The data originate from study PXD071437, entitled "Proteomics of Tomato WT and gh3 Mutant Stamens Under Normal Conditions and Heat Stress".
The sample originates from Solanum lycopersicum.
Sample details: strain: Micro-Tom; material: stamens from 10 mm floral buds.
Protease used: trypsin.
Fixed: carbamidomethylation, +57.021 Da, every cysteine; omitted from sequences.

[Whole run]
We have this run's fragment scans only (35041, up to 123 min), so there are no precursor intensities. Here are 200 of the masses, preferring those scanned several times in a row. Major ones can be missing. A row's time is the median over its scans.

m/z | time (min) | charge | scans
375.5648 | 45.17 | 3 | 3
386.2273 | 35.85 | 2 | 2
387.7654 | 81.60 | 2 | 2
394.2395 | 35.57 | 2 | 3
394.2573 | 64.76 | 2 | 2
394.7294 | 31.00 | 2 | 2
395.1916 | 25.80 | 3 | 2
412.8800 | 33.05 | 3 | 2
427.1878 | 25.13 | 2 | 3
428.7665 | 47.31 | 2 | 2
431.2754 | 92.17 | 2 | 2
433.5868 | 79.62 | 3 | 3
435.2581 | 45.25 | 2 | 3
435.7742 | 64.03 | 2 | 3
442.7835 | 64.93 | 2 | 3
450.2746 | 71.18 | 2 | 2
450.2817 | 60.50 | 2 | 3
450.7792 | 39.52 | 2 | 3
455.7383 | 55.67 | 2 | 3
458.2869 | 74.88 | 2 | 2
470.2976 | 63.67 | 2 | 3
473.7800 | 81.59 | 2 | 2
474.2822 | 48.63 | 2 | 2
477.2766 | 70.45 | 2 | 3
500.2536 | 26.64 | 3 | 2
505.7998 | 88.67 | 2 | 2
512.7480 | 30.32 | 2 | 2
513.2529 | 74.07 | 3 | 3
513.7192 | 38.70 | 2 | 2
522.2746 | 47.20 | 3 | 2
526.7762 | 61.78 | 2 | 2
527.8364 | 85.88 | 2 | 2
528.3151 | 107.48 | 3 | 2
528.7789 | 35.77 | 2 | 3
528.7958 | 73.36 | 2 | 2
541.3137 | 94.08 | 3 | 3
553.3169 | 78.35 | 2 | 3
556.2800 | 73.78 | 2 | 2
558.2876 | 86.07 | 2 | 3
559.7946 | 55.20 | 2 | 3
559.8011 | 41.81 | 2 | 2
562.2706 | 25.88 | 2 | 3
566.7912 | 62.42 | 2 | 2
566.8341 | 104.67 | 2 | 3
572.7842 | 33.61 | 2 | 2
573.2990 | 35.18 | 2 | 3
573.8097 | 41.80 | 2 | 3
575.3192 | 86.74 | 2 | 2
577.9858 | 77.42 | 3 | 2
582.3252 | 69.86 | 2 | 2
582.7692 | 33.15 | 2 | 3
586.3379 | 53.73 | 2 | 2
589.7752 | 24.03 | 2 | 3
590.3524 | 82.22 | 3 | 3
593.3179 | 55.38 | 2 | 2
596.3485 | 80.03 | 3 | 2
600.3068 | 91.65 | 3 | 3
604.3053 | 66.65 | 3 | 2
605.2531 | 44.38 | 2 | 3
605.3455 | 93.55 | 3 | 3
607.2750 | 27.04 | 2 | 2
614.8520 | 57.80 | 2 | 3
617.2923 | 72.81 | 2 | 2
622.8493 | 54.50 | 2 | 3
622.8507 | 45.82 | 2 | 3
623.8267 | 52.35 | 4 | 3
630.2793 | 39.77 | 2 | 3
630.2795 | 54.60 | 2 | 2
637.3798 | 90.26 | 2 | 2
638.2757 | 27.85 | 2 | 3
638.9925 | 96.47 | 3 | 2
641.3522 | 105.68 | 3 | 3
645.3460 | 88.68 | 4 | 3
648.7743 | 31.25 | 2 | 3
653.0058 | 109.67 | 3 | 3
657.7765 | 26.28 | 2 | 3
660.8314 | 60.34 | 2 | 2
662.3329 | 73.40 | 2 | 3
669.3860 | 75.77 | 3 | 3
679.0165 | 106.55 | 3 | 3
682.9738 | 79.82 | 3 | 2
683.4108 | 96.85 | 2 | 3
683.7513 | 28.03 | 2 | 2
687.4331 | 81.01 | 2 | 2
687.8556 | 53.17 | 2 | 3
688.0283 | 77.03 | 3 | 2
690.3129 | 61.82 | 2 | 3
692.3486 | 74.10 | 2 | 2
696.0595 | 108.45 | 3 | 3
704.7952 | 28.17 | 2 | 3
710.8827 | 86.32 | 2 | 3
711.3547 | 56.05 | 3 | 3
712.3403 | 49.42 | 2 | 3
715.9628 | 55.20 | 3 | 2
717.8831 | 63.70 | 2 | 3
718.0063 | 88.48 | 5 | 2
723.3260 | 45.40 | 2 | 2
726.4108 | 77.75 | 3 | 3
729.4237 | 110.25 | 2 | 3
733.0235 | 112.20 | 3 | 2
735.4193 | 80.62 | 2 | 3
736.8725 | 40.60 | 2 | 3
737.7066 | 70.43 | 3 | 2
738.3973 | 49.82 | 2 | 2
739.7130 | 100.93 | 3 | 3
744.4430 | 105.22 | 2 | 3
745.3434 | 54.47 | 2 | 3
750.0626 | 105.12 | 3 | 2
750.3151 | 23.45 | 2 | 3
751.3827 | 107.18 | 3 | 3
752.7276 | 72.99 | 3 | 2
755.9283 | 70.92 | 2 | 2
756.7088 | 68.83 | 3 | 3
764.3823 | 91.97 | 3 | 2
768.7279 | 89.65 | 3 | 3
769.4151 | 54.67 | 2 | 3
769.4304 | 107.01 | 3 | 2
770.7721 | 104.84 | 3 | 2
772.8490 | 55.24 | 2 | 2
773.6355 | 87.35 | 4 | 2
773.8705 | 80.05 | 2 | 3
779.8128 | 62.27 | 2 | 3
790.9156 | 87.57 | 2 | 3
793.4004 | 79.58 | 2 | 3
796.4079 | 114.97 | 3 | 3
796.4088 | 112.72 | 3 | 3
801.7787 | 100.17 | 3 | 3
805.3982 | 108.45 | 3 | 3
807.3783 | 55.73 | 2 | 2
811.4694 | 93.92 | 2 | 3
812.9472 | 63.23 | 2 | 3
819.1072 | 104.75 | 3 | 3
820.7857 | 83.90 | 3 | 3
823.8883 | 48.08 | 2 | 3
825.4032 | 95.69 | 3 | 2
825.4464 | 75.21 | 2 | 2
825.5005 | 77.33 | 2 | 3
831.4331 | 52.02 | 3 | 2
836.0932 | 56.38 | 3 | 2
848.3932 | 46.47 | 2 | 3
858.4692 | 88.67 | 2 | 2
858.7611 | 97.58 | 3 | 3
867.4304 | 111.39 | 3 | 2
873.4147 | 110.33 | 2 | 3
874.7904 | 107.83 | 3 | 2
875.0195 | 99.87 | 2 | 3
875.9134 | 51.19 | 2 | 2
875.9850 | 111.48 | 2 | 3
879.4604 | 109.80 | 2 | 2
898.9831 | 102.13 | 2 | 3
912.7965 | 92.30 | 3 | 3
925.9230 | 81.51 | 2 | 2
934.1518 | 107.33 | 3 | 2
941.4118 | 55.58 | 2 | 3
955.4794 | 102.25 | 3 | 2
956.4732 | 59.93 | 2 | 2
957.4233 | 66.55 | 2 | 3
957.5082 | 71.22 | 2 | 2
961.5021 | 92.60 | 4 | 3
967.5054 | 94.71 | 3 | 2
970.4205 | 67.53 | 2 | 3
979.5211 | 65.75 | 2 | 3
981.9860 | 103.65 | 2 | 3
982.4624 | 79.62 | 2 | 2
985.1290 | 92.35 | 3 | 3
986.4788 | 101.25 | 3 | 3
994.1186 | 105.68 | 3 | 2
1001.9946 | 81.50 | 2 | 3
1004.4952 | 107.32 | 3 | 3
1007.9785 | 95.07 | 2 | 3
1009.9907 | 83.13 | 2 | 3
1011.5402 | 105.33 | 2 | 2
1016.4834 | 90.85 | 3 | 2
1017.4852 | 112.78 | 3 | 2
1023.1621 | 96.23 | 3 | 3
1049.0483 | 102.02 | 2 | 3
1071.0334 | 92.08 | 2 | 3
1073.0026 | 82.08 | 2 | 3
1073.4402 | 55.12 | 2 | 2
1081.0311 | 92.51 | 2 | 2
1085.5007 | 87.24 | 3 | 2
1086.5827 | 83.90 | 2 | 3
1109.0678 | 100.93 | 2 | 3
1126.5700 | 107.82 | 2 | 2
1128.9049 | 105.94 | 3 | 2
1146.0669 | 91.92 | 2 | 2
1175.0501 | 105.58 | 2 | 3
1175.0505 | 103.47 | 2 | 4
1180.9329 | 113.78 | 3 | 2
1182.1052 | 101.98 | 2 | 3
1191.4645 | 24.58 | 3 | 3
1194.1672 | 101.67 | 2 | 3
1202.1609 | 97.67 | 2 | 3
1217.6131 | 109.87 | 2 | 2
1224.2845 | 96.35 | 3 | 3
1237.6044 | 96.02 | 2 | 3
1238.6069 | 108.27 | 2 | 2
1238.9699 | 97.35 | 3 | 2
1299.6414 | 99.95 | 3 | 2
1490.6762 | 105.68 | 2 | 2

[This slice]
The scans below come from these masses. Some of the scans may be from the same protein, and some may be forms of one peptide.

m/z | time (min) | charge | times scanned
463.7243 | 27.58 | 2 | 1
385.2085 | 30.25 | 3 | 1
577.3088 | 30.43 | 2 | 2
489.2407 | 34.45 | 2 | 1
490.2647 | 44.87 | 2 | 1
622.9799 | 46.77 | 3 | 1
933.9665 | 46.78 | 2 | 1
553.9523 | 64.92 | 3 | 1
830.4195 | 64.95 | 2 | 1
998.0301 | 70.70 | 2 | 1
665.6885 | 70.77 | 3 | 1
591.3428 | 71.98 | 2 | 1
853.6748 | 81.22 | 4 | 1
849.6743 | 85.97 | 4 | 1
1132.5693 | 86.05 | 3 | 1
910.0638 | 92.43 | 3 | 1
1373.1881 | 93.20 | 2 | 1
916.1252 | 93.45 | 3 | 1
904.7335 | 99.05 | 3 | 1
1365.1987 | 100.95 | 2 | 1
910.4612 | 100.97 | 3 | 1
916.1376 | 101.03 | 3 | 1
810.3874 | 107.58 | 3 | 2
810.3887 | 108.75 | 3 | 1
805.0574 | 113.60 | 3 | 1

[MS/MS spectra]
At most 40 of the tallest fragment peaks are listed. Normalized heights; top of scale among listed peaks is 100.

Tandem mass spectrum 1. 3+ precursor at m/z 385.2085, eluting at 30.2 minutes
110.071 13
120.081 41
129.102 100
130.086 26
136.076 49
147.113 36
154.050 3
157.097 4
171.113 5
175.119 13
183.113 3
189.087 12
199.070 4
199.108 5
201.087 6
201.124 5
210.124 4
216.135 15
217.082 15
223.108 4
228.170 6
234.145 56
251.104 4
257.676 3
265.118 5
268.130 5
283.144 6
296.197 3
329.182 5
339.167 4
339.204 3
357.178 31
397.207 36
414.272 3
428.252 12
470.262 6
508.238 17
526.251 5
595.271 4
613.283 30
Likeliest peptide: VKAEISEYSK
Posterior probability: 99%
Matched peaks:
  129.102 y1-18
  130.086 y1-17
  136.076 Imm-Y
  147.113 y1
  183.113 int. IS-18
  189.087 int. SE-28
  199.070 int. SE-18
  199.108 y3^2+
  201.087 int. AE
  201.124 int. IS
  216.135 y2-18
  217.082 int. SE
  223.108 int. YS-28
  228.170 b2
  234.145 y2
  251.104 int. YS
  329.182 int. KAE
  397.207 y3
  428.252 b4
  508.238 y4-18
  526.251 y4
  595.271 y5-18
  613.283 y5

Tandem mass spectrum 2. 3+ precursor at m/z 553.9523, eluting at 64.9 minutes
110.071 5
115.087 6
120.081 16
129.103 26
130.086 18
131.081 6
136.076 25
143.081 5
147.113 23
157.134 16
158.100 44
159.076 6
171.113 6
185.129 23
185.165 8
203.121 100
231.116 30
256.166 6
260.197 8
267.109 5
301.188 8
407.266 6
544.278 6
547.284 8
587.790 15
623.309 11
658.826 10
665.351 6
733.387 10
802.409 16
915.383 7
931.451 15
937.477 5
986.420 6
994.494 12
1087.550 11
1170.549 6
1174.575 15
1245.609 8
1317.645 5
Likeliest peptide: MVLAASGVEHEEFLK
Posterior probability: 99%
Matched peaks:
  110.071 Imm-H
  115.087 int. AA-28
  120.081 Imm-F
  129.103 y1-18
  130.086 y1-17
  131.081 int. AS-28
  143.081 int. AA
  147.113 y1
  157.134 int. LA-28
  159.076 int. AS
  185.129 int. LA
  203.121 a2
  231.116 b2
  256.166 int. LAA
  260.197 y2
  267.109 int. EH
  407.266 y3
  544.278 y9^2+
  587.790 y10^2+
  623.309 y11^2+
  658.826 y12^2+
  665.351 y5
  802.409 y6
  931.451 y7
  1087.550 y9
  1174.575 y10
  1245.609 y11

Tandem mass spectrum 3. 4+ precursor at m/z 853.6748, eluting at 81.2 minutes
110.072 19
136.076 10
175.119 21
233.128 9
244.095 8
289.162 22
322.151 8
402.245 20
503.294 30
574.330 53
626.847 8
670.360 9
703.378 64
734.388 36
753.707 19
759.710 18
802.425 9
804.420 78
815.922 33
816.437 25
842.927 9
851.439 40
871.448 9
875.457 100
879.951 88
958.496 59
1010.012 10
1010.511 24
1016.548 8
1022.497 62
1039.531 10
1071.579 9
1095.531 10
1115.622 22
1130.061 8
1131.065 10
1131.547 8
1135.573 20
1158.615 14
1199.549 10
Likeliest peptide: NPQHLLLEAVHSAGYAGPYGNSLM(ox)ATEATINR
Posterior probability: 98%
Matched peaks:
  110.072 Imm-H
  136.076 Imm-Y
  175.119 y1
  289.162 y2
  322.151 b3-18
  402.245 y3
  503.294 y4
  574.330 y5
  626.847 b11^2+
  670.360 b12^2+
  734.388 b14^2+
  759.710 b22^3+
  804.420 y7
  815.922 b15^2+
  842.927 b16-17^2+
  851.439 b16^2+
  875.457 y8
  879.951 b17^2+
  958.496 y9-64
  1010.012 b19^2+
  1016.548 b9
  1022.497 y9
  1071.579 y10-64
  1095.531 b21^2+
  1115.622 b10
  1130.061 b22-18^2+
  1135.573 y10
  1158.615 y11-64

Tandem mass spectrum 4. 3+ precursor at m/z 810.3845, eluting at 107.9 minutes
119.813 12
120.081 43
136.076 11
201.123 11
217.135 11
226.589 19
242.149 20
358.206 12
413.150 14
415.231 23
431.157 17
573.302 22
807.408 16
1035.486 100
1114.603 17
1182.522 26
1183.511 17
Likeliest peptide: ESMTLTVLQMLM(ox)GGGGSFSAGGPGK
Posterior probability: 80%
Other candidates: ESMTLTVLQM(ox)LMGGGGSFSAGGPGK, probability 10%
Too few site-determining ions to place the modification firmly.
Matched peaks under the best match:
  120.081 Imm-F
  201.123 int. TV
  242.149 int. LQ
  358.206 y4
  415.231 y5
  431.157 b4-18
  573.302 y7
  807.408 y9
  1035.486 y13
  1182.522 y14

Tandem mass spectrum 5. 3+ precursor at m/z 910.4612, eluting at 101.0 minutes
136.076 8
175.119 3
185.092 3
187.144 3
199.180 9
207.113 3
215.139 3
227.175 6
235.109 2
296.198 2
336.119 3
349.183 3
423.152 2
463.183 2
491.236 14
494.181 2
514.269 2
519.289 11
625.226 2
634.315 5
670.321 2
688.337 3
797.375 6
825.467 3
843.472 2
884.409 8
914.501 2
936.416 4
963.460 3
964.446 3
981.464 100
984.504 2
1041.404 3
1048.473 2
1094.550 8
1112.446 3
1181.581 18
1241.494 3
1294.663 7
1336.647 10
Likeliest peptide: LISSPLTMASYGDVLSLPSYDAVSSR
Posterior probability: 99%
Matched peaks:
  136.076 Imm-Y
  175.119 y1
  185.092 int. SP
  187.144 int. LT-28
  199.180 a2
  215.139 int. LT
  227.175 b2
  296.198 b3-18
  336.119 int. YGD
  349.183 y3
  423.152 int. SYGD
  463.183 int. PSYD
  491.236 y9^2+
  514.269 int. PLTMA
  519.289 y5
  634.315 y6
  797.375 y7
  843.472 b8
  884.409 y8
  914.501 b9
  963.460 y9-18
  964.446 y9-17
  981.464 y9
  1094.550 y10
  1181.581 y11
  1294.663 y12
  1336.647 b13

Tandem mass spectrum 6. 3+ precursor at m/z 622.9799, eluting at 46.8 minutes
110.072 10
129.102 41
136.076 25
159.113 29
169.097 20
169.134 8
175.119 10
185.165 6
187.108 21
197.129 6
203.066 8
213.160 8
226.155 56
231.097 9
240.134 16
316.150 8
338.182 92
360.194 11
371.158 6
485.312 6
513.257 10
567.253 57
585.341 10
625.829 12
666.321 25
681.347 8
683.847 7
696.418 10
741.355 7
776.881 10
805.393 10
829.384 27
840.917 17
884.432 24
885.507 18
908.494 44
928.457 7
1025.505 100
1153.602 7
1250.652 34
Likeliest peptide: VSATEEPKPVYVGGDYR
Posterior probability: 99%
Matched peaks:
  136.076 Imm-Y
  159.113 a2
  169.097 b2-18
  169.134 int. PV-28
  175.119 y1
  187.108 b2
  197.129 int. PV
  226.155 int. PK
  231.097 int. TE
  240.134 b3-18
  338.182 y2
  360.194 int. PVY
  513.257 y9^2+
  567.253 y5
  585.341 int. PKPVY
  625.829 y11^2+
  666.321 y6
  681.347 y12-18^2+
  805.393 y14^2+
  829.384 y7
  840.917 y15^2+
  884.432 y16^2+
  928.457 y8
  1025.505 y9
  1153.602 y10
  1250.652 y11

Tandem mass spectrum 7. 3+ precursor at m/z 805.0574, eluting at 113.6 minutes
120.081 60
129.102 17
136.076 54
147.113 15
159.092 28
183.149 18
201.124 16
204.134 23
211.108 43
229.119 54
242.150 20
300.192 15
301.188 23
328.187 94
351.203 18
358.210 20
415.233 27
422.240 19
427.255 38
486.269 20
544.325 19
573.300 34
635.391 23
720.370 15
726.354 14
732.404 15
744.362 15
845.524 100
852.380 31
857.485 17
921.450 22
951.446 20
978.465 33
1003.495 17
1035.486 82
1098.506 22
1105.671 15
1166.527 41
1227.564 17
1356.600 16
Likeliest peptide: ESMTLTVLQMLMGGGGSFSAGGPGK
Posterior probability: 99%
Matched peaks:
  120.081 Imm-F
  129.102 y1-18
  147.113 y1
  204.134 y2
  301.188 y3
  358.210 y4
  415.233 y5
  486.269 y6
  573.300 y7
  720.370 y8
  744.362 b7-18
  921.450 y11
  978.465 y12
  1035.486 y13
  1166.527 y14

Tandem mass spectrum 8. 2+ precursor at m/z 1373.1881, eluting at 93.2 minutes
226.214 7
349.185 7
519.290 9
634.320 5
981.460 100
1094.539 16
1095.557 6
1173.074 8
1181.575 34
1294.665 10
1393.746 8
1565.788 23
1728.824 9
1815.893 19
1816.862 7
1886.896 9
Against scan 5, the neutral mass is about 16.00 Da heavier. The peaks in common include that scan's y3, y5, y6, y9, y10, y11 and y12.
Likeliest peptide: LISSPLTM(ox)ASYGDVLSLPSYDAVSSR
Posterior probability: 99%
Matched peaks:
  349.185 y3
  519.290 y5
  634.320 y6
  981.460 y9
  1094.539 y10
  1173.074 y22^2+
  1181.575 y11
  1294.665 y12
  1393.746 y13
  1565.788 y15
  1728.824 y16
  1815.893 y17
  1886.896 y18

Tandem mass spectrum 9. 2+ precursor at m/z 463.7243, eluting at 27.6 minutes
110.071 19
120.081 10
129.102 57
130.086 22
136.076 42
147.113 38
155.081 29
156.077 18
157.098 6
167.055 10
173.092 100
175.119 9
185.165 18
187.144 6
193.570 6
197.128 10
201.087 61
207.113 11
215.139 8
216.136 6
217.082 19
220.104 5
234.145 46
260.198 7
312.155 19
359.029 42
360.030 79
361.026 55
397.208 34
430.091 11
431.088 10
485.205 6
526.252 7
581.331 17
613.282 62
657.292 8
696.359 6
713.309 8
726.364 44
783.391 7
Relative to scan 1, the neutral mass is about 227.17 Da lighter. Shared peaks include scan 1's y1, y2, y3, y4 and y5. Shifted by that mass: that scan's b4 to 201.087 (b2 here).
Likeliest peptide: AEISEYSK
Posterior probability: 90%
Matched peaks:
  129.102 y1-18
  130.086 y1-17
  136.076 Imm-Y
  147.113 y1
  173.092 a2
  201.087 b2
  216.136 y2-18
  217.082 int. SE
  234.145 y2
  397.208 y3
  526.252 y4
  613.282 y5
  726.364 y6

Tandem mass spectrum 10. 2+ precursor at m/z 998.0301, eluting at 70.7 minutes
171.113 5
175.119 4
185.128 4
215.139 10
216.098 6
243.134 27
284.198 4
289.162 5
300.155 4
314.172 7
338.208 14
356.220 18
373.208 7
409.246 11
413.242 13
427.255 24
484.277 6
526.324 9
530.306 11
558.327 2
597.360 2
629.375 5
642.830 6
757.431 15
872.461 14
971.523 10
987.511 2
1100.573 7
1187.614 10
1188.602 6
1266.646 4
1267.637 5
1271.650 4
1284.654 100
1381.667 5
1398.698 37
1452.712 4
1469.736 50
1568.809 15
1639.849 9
Likeliest peptide: ELIAVANPSEVDQVQLNR
Posterior probability: 99%
Matched peaks:
  171.113 int. AV
  175.119 y1
  185.128 int. IA
  215.139 a2
  243.134 b2
  284.198 int. IAV
  289.162 y2
  338.208 b3-18
  356.220 b3
  409.246 b4-18
  427.255 b4
  526.324 b5
  530.306 y4
  597.360 b6
  629.375 y5
  642.830 y11^2+
  757.431 y6
  872.461 y7
  971.523 y8
  1100.573 y9
  1187.614 y10
  1266.646 y11-18
  1267.637 y11-17
  1284.654 y11
  1381.667 y12-17
  1398.698 y12
  1452.712 y13-17
  1469.736 y13
  1568.809 y14
  1639.849 y15

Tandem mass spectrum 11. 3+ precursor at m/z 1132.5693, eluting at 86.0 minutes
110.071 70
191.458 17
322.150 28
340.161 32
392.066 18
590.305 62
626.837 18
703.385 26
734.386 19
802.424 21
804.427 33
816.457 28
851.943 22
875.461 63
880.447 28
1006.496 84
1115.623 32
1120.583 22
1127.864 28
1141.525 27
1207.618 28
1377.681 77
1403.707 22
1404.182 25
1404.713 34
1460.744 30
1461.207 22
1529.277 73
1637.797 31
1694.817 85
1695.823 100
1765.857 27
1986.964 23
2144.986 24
Against scan 3, this peptide measures about 15.98 Da lighter. The peaks in common include scan 3's b10, b11^2+, b14^2+, y7 and y8. Shifted by that mass: that scan's y9 to 1006.496.
Likeliest peptide: NPQHLLLEAVHSAGYAGPYGNSLMATEATINR
Posterior probability: 90%
Matched peaks:
  110.071 Imm-H
  322.150 b3-18
  340.161 b3
  590.305 b5
  626.837 b11^2+
  703.385 b6
  734.386 b14^2+
  804.427 y7
  875.461 y8
  1006.496 y9
  1115.623 b10
  1377.681 y13
  1403.707 y27^2+
  1637.797 y15
  1694.817 y16
  1695.823 y16 iso1
  1765.857 y17

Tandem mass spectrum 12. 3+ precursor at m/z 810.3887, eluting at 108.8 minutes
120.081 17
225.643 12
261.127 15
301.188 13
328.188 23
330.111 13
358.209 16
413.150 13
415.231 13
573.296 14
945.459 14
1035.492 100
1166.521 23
Relative to scan 7, this peptide measures about 15.99 Da heavier. Shared peaks include that scan's y3, y4, y5, y7, y13 and y14.
Likeliest peptide: ESMTLTVLQM(ox)LMGGGGSFSAGGPGK
Posterior probability: 70%
Other candidates: ESM(ox)TLTVLQMLMGGGGSFSAGGPGK, probability 10%; ESMTLTVLQMLM(ox)GGGGSFSAGGPGK, probability 10%
Too few site-determining ions to place the modification firmly.
Matched peaks under the best match:
  120.081 Imm-F
  261.127 int. M(ox)L
  301.188 y3
  330.111 b3-18
  358.209 y4
  415.231 y5
  573.296 y7
  1035.492 y13
  1166.521 y14

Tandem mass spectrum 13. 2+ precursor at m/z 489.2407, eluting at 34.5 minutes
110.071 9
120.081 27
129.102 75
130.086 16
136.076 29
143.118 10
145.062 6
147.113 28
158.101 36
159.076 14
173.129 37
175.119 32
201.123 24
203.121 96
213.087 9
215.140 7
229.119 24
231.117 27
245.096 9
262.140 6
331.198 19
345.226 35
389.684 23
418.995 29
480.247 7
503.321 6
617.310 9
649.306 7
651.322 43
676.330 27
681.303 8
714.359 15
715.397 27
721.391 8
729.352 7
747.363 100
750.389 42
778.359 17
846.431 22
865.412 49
Likeliest peptide: MVASEDIGR
Posterior probability: 99%
Matched peaks:
  175.119 y1
  203.121 a2
  231.117 b2
  345.226 y3
  676.330 y6
  729.352 y7-18
  747.363 y7
  846.431 y8

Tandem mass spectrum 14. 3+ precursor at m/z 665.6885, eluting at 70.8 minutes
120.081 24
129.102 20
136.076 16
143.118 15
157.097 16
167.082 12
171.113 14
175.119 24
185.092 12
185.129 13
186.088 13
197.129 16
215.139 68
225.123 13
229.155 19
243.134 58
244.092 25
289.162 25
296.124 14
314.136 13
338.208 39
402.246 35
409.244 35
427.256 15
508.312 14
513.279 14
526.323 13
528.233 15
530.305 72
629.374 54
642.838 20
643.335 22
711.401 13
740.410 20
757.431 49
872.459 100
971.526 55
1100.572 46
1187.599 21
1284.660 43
The same neutral mass as scan 10, at another charge and at about the same time. The peaks in common include scan 10's y4, y5, y6, y7, y8, y9, y10 and y11.
Likeliest peptide: ELIAVANPSEVDQVQLNR
Posterior probability: 99%
Matched peaks:
  143.118 int. AV-28
  157.097 int. PS-28
  167.082 int. PS-18
  171.113 int. AV
  175.119 y1
  185.092 int. PS
  185.129 int. IA
  186.088 int. AN
  215.139 a2
  225.123 b2-18
  243.134 b2
  244.092 int. DQ
  289.162 y2
  296.124 int. PSE-18
  314.136 int. PSE
  338.208 b3-18
  402.246 y3
  409.244 b4-18
  427.256 b4
  508.312 b5-18
  513.279 y4-17
  526.323 b5
  528.233 int. PSEVD
  530.305 y4
  629.374 y5
  711.401 b7
  740.410 y6-17
  757.431 y6
  872.459 y7
  971.526 y8
  1100.572 y9
  1187.599 y10
  1284.660 y11

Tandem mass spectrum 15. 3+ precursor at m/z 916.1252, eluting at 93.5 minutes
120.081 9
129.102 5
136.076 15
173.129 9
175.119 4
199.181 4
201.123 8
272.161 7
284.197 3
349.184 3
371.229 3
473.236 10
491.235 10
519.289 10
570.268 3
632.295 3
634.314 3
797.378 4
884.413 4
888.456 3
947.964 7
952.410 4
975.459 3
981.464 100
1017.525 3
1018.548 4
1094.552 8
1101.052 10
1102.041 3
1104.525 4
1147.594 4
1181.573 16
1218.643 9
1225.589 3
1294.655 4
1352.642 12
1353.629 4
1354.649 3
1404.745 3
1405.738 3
Likeliest peptide: LISSPLTM(ox)ASYGDVLSLPSYDAVSSR via the M+1 peak
Posterior probability: 90%
Matched peaks:
  136.076 Imm-Y
  173.129 int. IS-28
  175.119 y1
  199.181 a2
  201.123 int. IS
  349.184 y3
  491.235 y9^2+
  519.289 y5
  634.314 y6
  797.378 y7
  884.413 y8
  981.464 y9
  1017.525 b10
  1094.552 y10
  1181.573 y11
  1294.655 y12
  1352.642 b13

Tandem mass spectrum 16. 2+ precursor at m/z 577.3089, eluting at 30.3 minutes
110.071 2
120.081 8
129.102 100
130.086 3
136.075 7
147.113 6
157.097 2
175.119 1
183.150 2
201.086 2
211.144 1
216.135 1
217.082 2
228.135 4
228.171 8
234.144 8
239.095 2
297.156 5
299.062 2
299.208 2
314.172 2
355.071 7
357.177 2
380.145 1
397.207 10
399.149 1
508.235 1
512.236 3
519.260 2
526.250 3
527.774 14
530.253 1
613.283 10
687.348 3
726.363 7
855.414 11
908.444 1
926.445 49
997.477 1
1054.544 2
The same neutral mass as scan 1, at another charge and at about the same time. Recurring here: that scan's b2, y1, y2, y3, y4 and y5.
Likeliest peptide: VKAEISEYSK
Posterior probability: 99%
Matched peaks:
  129.102 y1-18
  130.086 y1-17
  136.075 Imm-Y
  147.113 y1
  201.086 int. AE
  211.144 b2-17
  216.135 y2-18
  217.082 int. SE
  228.171 b2
  234.144 y2
  299.208 b3
  314.172 int. AEI
  380.145 int. SEY
  397.207 y3
  508.235 y4-18
  519.260 y9-17^2+
  526.250 y4
  527.774 y9^2+
  613.283 y5
  726.363 y6
  855.414 y7
  908.444 y8-18
  926.445 y8
  1054.544 y9

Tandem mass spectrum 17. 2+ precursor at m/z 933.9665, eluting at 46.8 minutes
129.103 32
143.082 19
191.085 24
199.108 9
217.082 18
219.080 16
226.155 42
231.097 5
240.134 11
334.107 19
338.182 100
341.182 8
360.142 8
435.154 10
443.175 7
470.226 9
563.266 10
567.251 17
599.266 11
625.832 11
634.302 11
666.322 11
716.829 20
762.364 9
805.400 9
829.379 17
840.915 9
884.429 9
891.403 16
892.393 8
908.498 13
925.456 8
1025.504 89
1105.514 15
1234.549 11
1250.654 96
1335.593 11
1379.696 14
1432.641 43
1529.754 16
The same neutral mass as scan 6, in a different charge state and at about the same time. Recurring here: scan 6's y6, y7, y9, y11, y11^2+, y14^2+, y15^2+ and y16^2+.
Likeliest peptide: VSATEEPKPVYVGGDYR
Posterior probability: 99%
Matched peaks:
  226.155 int. PK
  231.097 int. TE
  240.134 b3-18
  338.182 y2
  341.182 b4-18
  360.142 int. TEE
  470.226 b5-18
  567.251 y5
  599.266 b6-18
  625.832 y11^2+
  666.322 y6
  805.400 y14^2+
  829.379 y7
  840.915 y15^2+
  884.429 y16^2+
  925.456 parent-17^2+
  1025.504 y9
  1250.654 y11
  1379.696 y12
  1529.754 b15
Probably mixed in: SMDTPTEDVEQASAEEK, 2+, precursor 933.90. Ions: b2 219.080, b3 334.107, b4 435.154, y5 563.266, y6 634.302, y7 762.364, y8 891.403, y11 1234.549, y12 1335.593, y13 1432.641

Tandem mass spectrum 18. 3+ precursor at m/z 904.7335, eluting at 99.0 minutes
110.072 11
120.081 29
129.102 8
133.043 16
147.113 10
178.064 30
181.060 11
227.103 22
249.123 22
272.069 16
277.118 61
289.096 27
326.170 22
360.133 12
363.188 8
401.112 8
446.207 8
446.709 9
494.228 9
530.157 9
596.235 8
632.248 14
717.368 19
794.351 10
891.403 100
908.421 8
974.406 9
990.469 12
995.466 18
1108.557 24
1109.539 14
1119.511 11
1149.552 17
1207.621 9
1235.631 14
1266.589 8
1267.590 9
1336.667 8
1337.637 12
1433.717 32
Likeliest peptide: CQADAEMTHFALAFEVPGGWMSEK
Posterior probability: 99%
Matched peaks:
  110.072 Imm-H
  120.081 Imm-F
  129.102 y1-18
  133.043 a1
  147.113 y1
  249.123 int. FE-28
  272.069 b2-17
  277.118 int. FE
  289.096 b2
  326.170 int. EVP
  360.133 b3
  363.188 y3
  446.207 y8^2+
  494.228 y4
  596.235 b10^2+
  794.351 y7
  891.403 y8
  990.469 y9
  1119.511 y10
  1266.589 y11
  1267.590 y23-18^2+
  1337.637 y12

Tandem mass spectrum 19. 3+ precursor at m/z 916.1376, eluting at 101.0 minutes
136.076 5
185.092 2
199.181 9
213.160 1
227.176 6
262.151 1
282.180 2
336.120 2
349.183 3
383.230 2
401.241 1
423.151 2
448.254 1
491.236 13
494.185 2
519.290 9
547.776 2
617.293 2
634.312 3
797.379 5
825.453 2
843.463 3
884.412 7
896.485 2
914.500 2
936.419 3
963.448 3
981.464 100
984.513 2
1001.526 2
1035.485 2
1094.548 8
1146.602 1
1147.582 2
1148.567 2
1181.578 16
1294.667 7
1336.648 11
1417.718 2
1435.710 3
Likeliest peptide: LISSPLTM(ox)ASYGDVLSLPSYDAVSSR via the M+1 peak
Posterior probability: 90%
Matched peaks:
  136.076 Imm-Y
  185.092 int. SP
  199.181 a2
  213.160 int. VL
  227.176 b2
  262.151 y2
  336.120 int. YGD
  349.183 y3
  383.230 b4-18
  401.241 b4
  423.151 int. SYGD
  448.254 y4
  491.236 y9^2+
  519.290 y5
  547.776 y10^2+
  617.293 y6-17
  634.312 y6
  797.379 y7
  884.412 y8
  963.448 y9-18
  981.464 y9
  1094.548 y10
  1181.578 y11
  1294.667 y12

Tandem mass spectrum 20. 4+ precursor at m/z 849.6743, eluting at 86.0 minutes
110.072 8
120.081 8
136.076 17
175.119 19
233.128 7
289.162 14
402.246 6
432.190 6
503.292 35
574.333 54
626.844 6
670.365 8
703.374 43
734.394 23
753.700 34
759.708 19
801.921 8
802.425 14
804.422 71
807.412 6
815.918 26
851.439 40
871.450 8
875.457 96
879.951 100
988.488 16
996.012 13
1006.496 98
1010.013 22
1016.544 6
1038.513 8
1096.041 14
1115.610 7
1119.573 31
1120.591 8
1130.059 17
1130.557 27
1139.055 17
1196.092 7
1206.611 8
The same neutral mass as scan 11, at another charge and at about the same time. Shared peaks include scan 11's b10, b11^2+, b14^2+, y7, y8 and y9.
Likeliest peptide: NPQHLLLEAVHSAGYAGPYGNSLMATEATINR
Posterior probability: 98%
Matched peaks:
  110.072 Imm-H
  136.076 Imm-Y
  175.119 y1
  289.162 y2
  402.246 y3
  432.190 int. PYGN
  503.292 y4
  574.333 y5
  626.844 b11^2+
  670.365 b12^2+
  703.374 y6
  734.394 b14^2+
  759.708 b22^3+
  804.422 y7
  807.412 b15-17^2+
  815.918 b15^2+
  851.439 b16^2+
  875.457 y8
  879.951 b17^2+
  988.488 y9-18
  1006.496 y9
  1010.013 b19^2+
  1016.544 b9
  1038.513 b20^2+
  1115.610 b10
  1119.573 y10
  1130.059 b22-18^2+
  1130.557 b22-18^2+ iso1
  1139.055 b22^2+
  1206.611 y11

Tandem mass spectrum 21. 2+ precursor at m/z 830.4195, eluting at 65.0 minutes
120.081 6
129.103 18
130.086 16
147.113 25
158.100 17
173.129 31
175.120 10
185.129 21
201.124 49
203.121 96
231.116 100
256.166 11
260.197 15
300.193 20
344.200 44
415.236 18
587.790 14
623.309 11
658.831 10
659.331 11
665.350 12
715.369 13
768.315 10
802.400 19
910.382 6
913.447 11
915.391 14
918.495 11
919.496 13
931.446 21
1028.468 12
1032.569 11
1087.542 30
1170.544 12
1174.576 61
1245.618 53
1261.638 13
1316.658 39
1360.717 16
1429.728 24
The same neutral mass as scan 2, at another charge and at about the same time. The peaks in common include that scan's y5, y7, y9, y10, y10^2+, y11, y11^2+ and y12^2+.
Likeliest peptide: MVLAASGVEHEEFLK
Posterior probability: 90%
Matched peaks:
  120.081 Imm-F
  129.103 y1-18
  130.086 y1-17
  147.113 y1
  185.129 int. LA
  203.121 a2
  231.116 b2
  256.166 int. LAA
  260.197 y2
  344.200 b3
  415.236 b4
  587.790 y10^2+
  623.309 y11^2+
  658.831 y12^2+
  659.331 y12^2+ iso1
  665.350 y5
  715.369 y13^2+
  913.447 y7-18
  931.446 y7
  1087.542 y9
  1174.576 y10
  1245.618 y11
  1316.658 y12
  1429.728 y13

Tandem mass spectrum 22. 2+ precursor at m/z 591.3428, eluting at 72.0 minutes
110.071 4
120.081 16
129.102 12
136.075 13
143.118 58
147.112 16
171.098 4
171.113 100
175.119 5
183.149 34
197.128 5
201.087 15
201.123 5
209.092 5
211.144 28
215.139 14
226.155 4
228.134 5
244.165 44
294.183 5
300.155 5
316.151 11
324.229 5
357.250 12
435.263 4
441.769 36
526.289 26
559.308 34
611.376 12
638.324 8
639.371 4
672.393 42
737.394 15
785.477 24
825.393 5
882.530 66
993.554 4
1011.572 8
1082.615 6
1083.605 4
Likeliest peptide: VAEPLLSDLPK
Posterior probability: 99%
Matched peaks:
  129.102 y1-18
  143.118 a2
  147.112 y1
  171.113 b2
  183.149 int. PL-28
  201.087 int. AE
  201.123 int. LS
  211.144 int. PL
  226.155 y2-18
  244.165 y2
  300.155 b3
  316.151 int. LSD
  324.229 int. PLL
  357.250 y3
  441.769 y8^2+
  526.289 int. PLLSD
  559.308 y5
  639.371 int. PLLSDL
  672.393 y6
  785.477 y7
  882.530 y8
  993.554 y9-18
  1011.572 y9
  1082.615 y10

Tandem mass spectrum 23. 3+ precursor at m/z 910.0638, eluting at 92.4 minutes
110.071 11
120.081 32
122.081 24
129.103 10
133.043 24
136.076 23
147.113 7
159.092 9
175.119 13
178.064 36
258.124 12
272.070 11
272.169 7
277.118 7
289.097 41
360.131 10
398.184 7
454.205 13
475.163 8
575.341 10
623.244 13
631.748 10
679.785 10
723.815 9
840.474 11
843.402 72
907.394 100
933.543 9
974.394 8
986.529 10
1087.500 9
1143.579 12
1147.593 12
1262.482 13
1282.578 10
Relative to scan 18, this peptide measures about 15.99 Da heavier. The peaks in common include scan 18's b2, b3 and y1. Shifted by that mass, divided by the ion's charge: that scan's y8 to 907.394, y8^2+ to 454.205, y11 to 1282.578.
Likeliest peptide: CQADAEMTHFALAFEVPGGWM(ox)SEK
Posterior probability: 90%
Matched peaks:
  110.071 Imm-H
  120.081 Imm-F
  129.103 y1-18
  133.043 a1
  147.113 y1
  159.092 Imm-W
  272.070 b2-17
  277.118 int. FE
  289.097 b2
  360.131 b3
  398.184 int. PGGW
  454.205 y8^2+
  475.163 b4
  623.244 b11-17^2+
  631.748 b11^2+
  679.785 b12-17^2+
  723.815 b13^2+
  843.402 y8-64
  907.394 y8
  1262.482 b11
  1282.578 y11

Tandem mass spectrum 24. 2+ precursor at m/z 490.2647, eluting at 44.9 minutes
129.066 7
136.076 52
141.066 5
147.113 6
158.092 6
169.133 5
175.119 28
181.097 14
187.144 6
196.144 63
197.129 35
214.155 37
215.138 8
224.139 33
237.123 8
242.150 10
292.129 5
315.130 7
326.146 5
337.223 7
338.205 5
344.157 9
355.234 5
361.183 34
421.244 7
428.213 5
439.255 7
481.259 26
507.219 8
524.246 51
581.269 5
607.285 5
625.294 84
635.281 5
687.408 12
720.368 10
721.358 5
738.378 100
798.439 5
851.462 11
Likeliest peptide: QLLTYGER
Posterior probability: 99%
Matched peaks:
  136.076 Imm-Y
  158.092 y1-17
  175.119 y1
  187.144 int. LT-28
  197.129 int. LT-18
  214.155 a2
  215.138 int. LT
  224.139 b2-18
  242.150 b2
  337.223 b3-18
  338.205 b3-17
  344.157 y3-17
  355.234 b3
  361.183 y3
  439.255 b4-17
  481.259 parent-18^2+
  507.219 y4-17
  524.246 y4
  607.285 y5-18
  625.294 y5
  720.368 y6-18
  721.358 y6-17
  738.378 y6
  851.462 y7

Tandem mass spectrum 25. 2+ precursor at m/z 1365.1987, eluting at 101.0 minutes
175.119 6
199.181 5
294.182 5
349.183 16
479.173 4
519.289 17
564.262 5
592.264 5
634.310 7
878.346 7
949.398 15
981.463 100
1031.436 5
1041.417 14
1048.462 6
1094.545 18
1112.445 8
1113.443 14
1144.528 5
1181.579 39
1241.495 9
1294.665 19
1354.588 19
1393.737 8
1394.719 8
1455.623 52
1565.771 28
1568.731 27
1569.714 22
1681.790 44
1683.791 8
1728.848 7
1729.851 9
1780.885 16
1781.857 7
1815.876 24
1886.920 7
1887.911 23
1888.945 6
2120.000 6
Same neutral mass as scan 5, in a different charge state and at about the same time. Shared peaks include scan 5's y1, y3, y5, y6, y9, y10, y11 and y12.
Likeliest peptide: LISSPLTMASYGDVLSLPSYDAVSSR
Posterior probability: 90%
Matched peaks:
  175.119 y1
  199.181 a2
  349.183 y3
  519.289 y5
  634.310 y6
  981.463 y9
  1094.545 y10
  1181.579 y11
  1294.665 y12
  1393.737 y13
  1565.771 y15
  1728.848 y16
  1729.851 y16 iso1
  1815.876 y17
  1886.920 y18

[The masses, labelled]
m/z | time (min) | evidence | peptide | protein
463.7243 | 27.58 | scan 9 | AEISEYSK | Uncharacterized protein (A0A3Q7J3G4)
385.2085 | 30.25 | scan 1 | VKAEISEYSK | Uncharacterized protein (A0A3Q7J3G4)
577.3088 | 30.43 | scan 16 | VKAEISEYSK | Uncharacterized protein (A0A3Q7J3G4)
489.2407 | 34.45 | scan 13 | MVASEDIGR | Uncharacterized protein (A0A3Q7J3G4)
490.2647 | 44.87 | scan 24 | QLLTYGER | Uncharacterized protein (A0A3Q7J3G4)
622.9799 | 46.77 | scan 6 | VSATEEPKPVYVGGDYR | Uncharacterized protein (A0A3Q7J3G4)
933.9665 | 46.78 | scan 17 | VSATEEPKPVYVGGDYR | Uncharacterized protein (A0A3Q7J3G4)
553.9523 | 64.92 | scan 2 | MVLAASGVEHEEFLK | Uncharacterized protein (A0A3Q7J3G4)
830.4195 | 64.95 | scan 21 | MVLAASGVEHEEFLK | Uncharacterized protein (A0A3Q7J3G4)
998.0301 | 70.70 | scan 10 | ELIAVANPSEVDQVQLNR | Uncharacterized protein (A0A3Q7J3G4)
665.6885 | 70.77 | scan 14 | ELIAVANPSEVDQVQLNR | Uncharacterized protein (A0A3Q7J3G4)
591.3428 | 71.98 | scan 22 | VAEPLLSDLPK | Uncharacterized protein (A0A3Q7J3G4)
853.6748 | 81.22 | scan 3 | NPQHLLLEAVHSAGYAGPYGNSLM(ox)ATEATINR | Uncharacterized protein (A0A3Q7J3G4)
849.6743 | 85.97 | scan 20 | NPQHLLLEAVHSAGYAGPYGNSLMATEATINR | Uncharacterized protein (A0A3Q7J3G4)
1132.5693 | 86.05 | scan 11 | NPQHLLLEAVHSAGYAGPYGNSLMATEATINR | Uncharacterized protein (A0A3Q7J3G4)
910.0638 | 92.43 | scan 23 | CQADAEMTHFALAFEVPGGWM(ox)SEK | Uncharacterized protein (A0A3Q7J3G4)
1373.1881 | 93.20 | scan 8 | LISSPLTM(ox)ASYGDVLSLPSYDAVSSR | Uncharacterized protein (A0A3Q7J3G4)
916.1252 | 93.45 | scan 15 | LISSPLTM(ox)ASYGDVLSLPSYDAVSSR via the M+1 peak | Uncharacterized protein (A0A3Q7J3G4)
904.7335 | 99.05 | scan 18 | CQADAEMTHFALAFEVPGGWMSEK | Uncharacterized protein (A0A3Q7J3G4)
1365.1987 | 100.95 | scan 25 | LISSPLTMASYGDVLSLPSYDAVSSR | Uncharacterized protein (A0A3Q7J3G4)
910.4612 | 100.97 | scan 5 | LISSPLTMASYGDVLSLPSYDAVSSR | Uncharacterized protein (A0A3Q7J3G4)
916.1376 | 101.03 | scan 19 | LISSPLTM(ox)ASYGDVLSLPSYDAVSSR via the M+1 peak | Uncharacterized protein (A0A3Q7J3G4)
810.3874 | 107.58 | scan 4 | ESMTLTVLQMLM(ox)GGGGSFSAGGPGK (site uncertain) | Uncharacterized protein (A0A3Q7J3G4)
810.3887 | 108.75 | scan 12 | ESMTLTVLQM(ox)LMGGGGSFSAGGPGK (site uncertain) | Uncharacterized protein (A0A3Q7J3G4)
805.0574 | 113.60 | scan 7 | ESMTLTVLQMLMGGGGSFSAGGPGK | Uncharacterized protein (A0A3Q7J3G4)

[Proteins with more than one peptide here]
- Scans 1, 2, 3, 4, 5, 6, 7, 8, 9, 10, 11, 12, 13, 14, 15, 16, 17, 18, 19, 20, 21, 22, 23, 24 and 25: 12 peptides of Uncharacterized protein (LOC101262892, A0A3Q7J3G4). These scans cover residues 195-236, 255-346, 400-417, 434-450 and 475-500 of its 504 residues.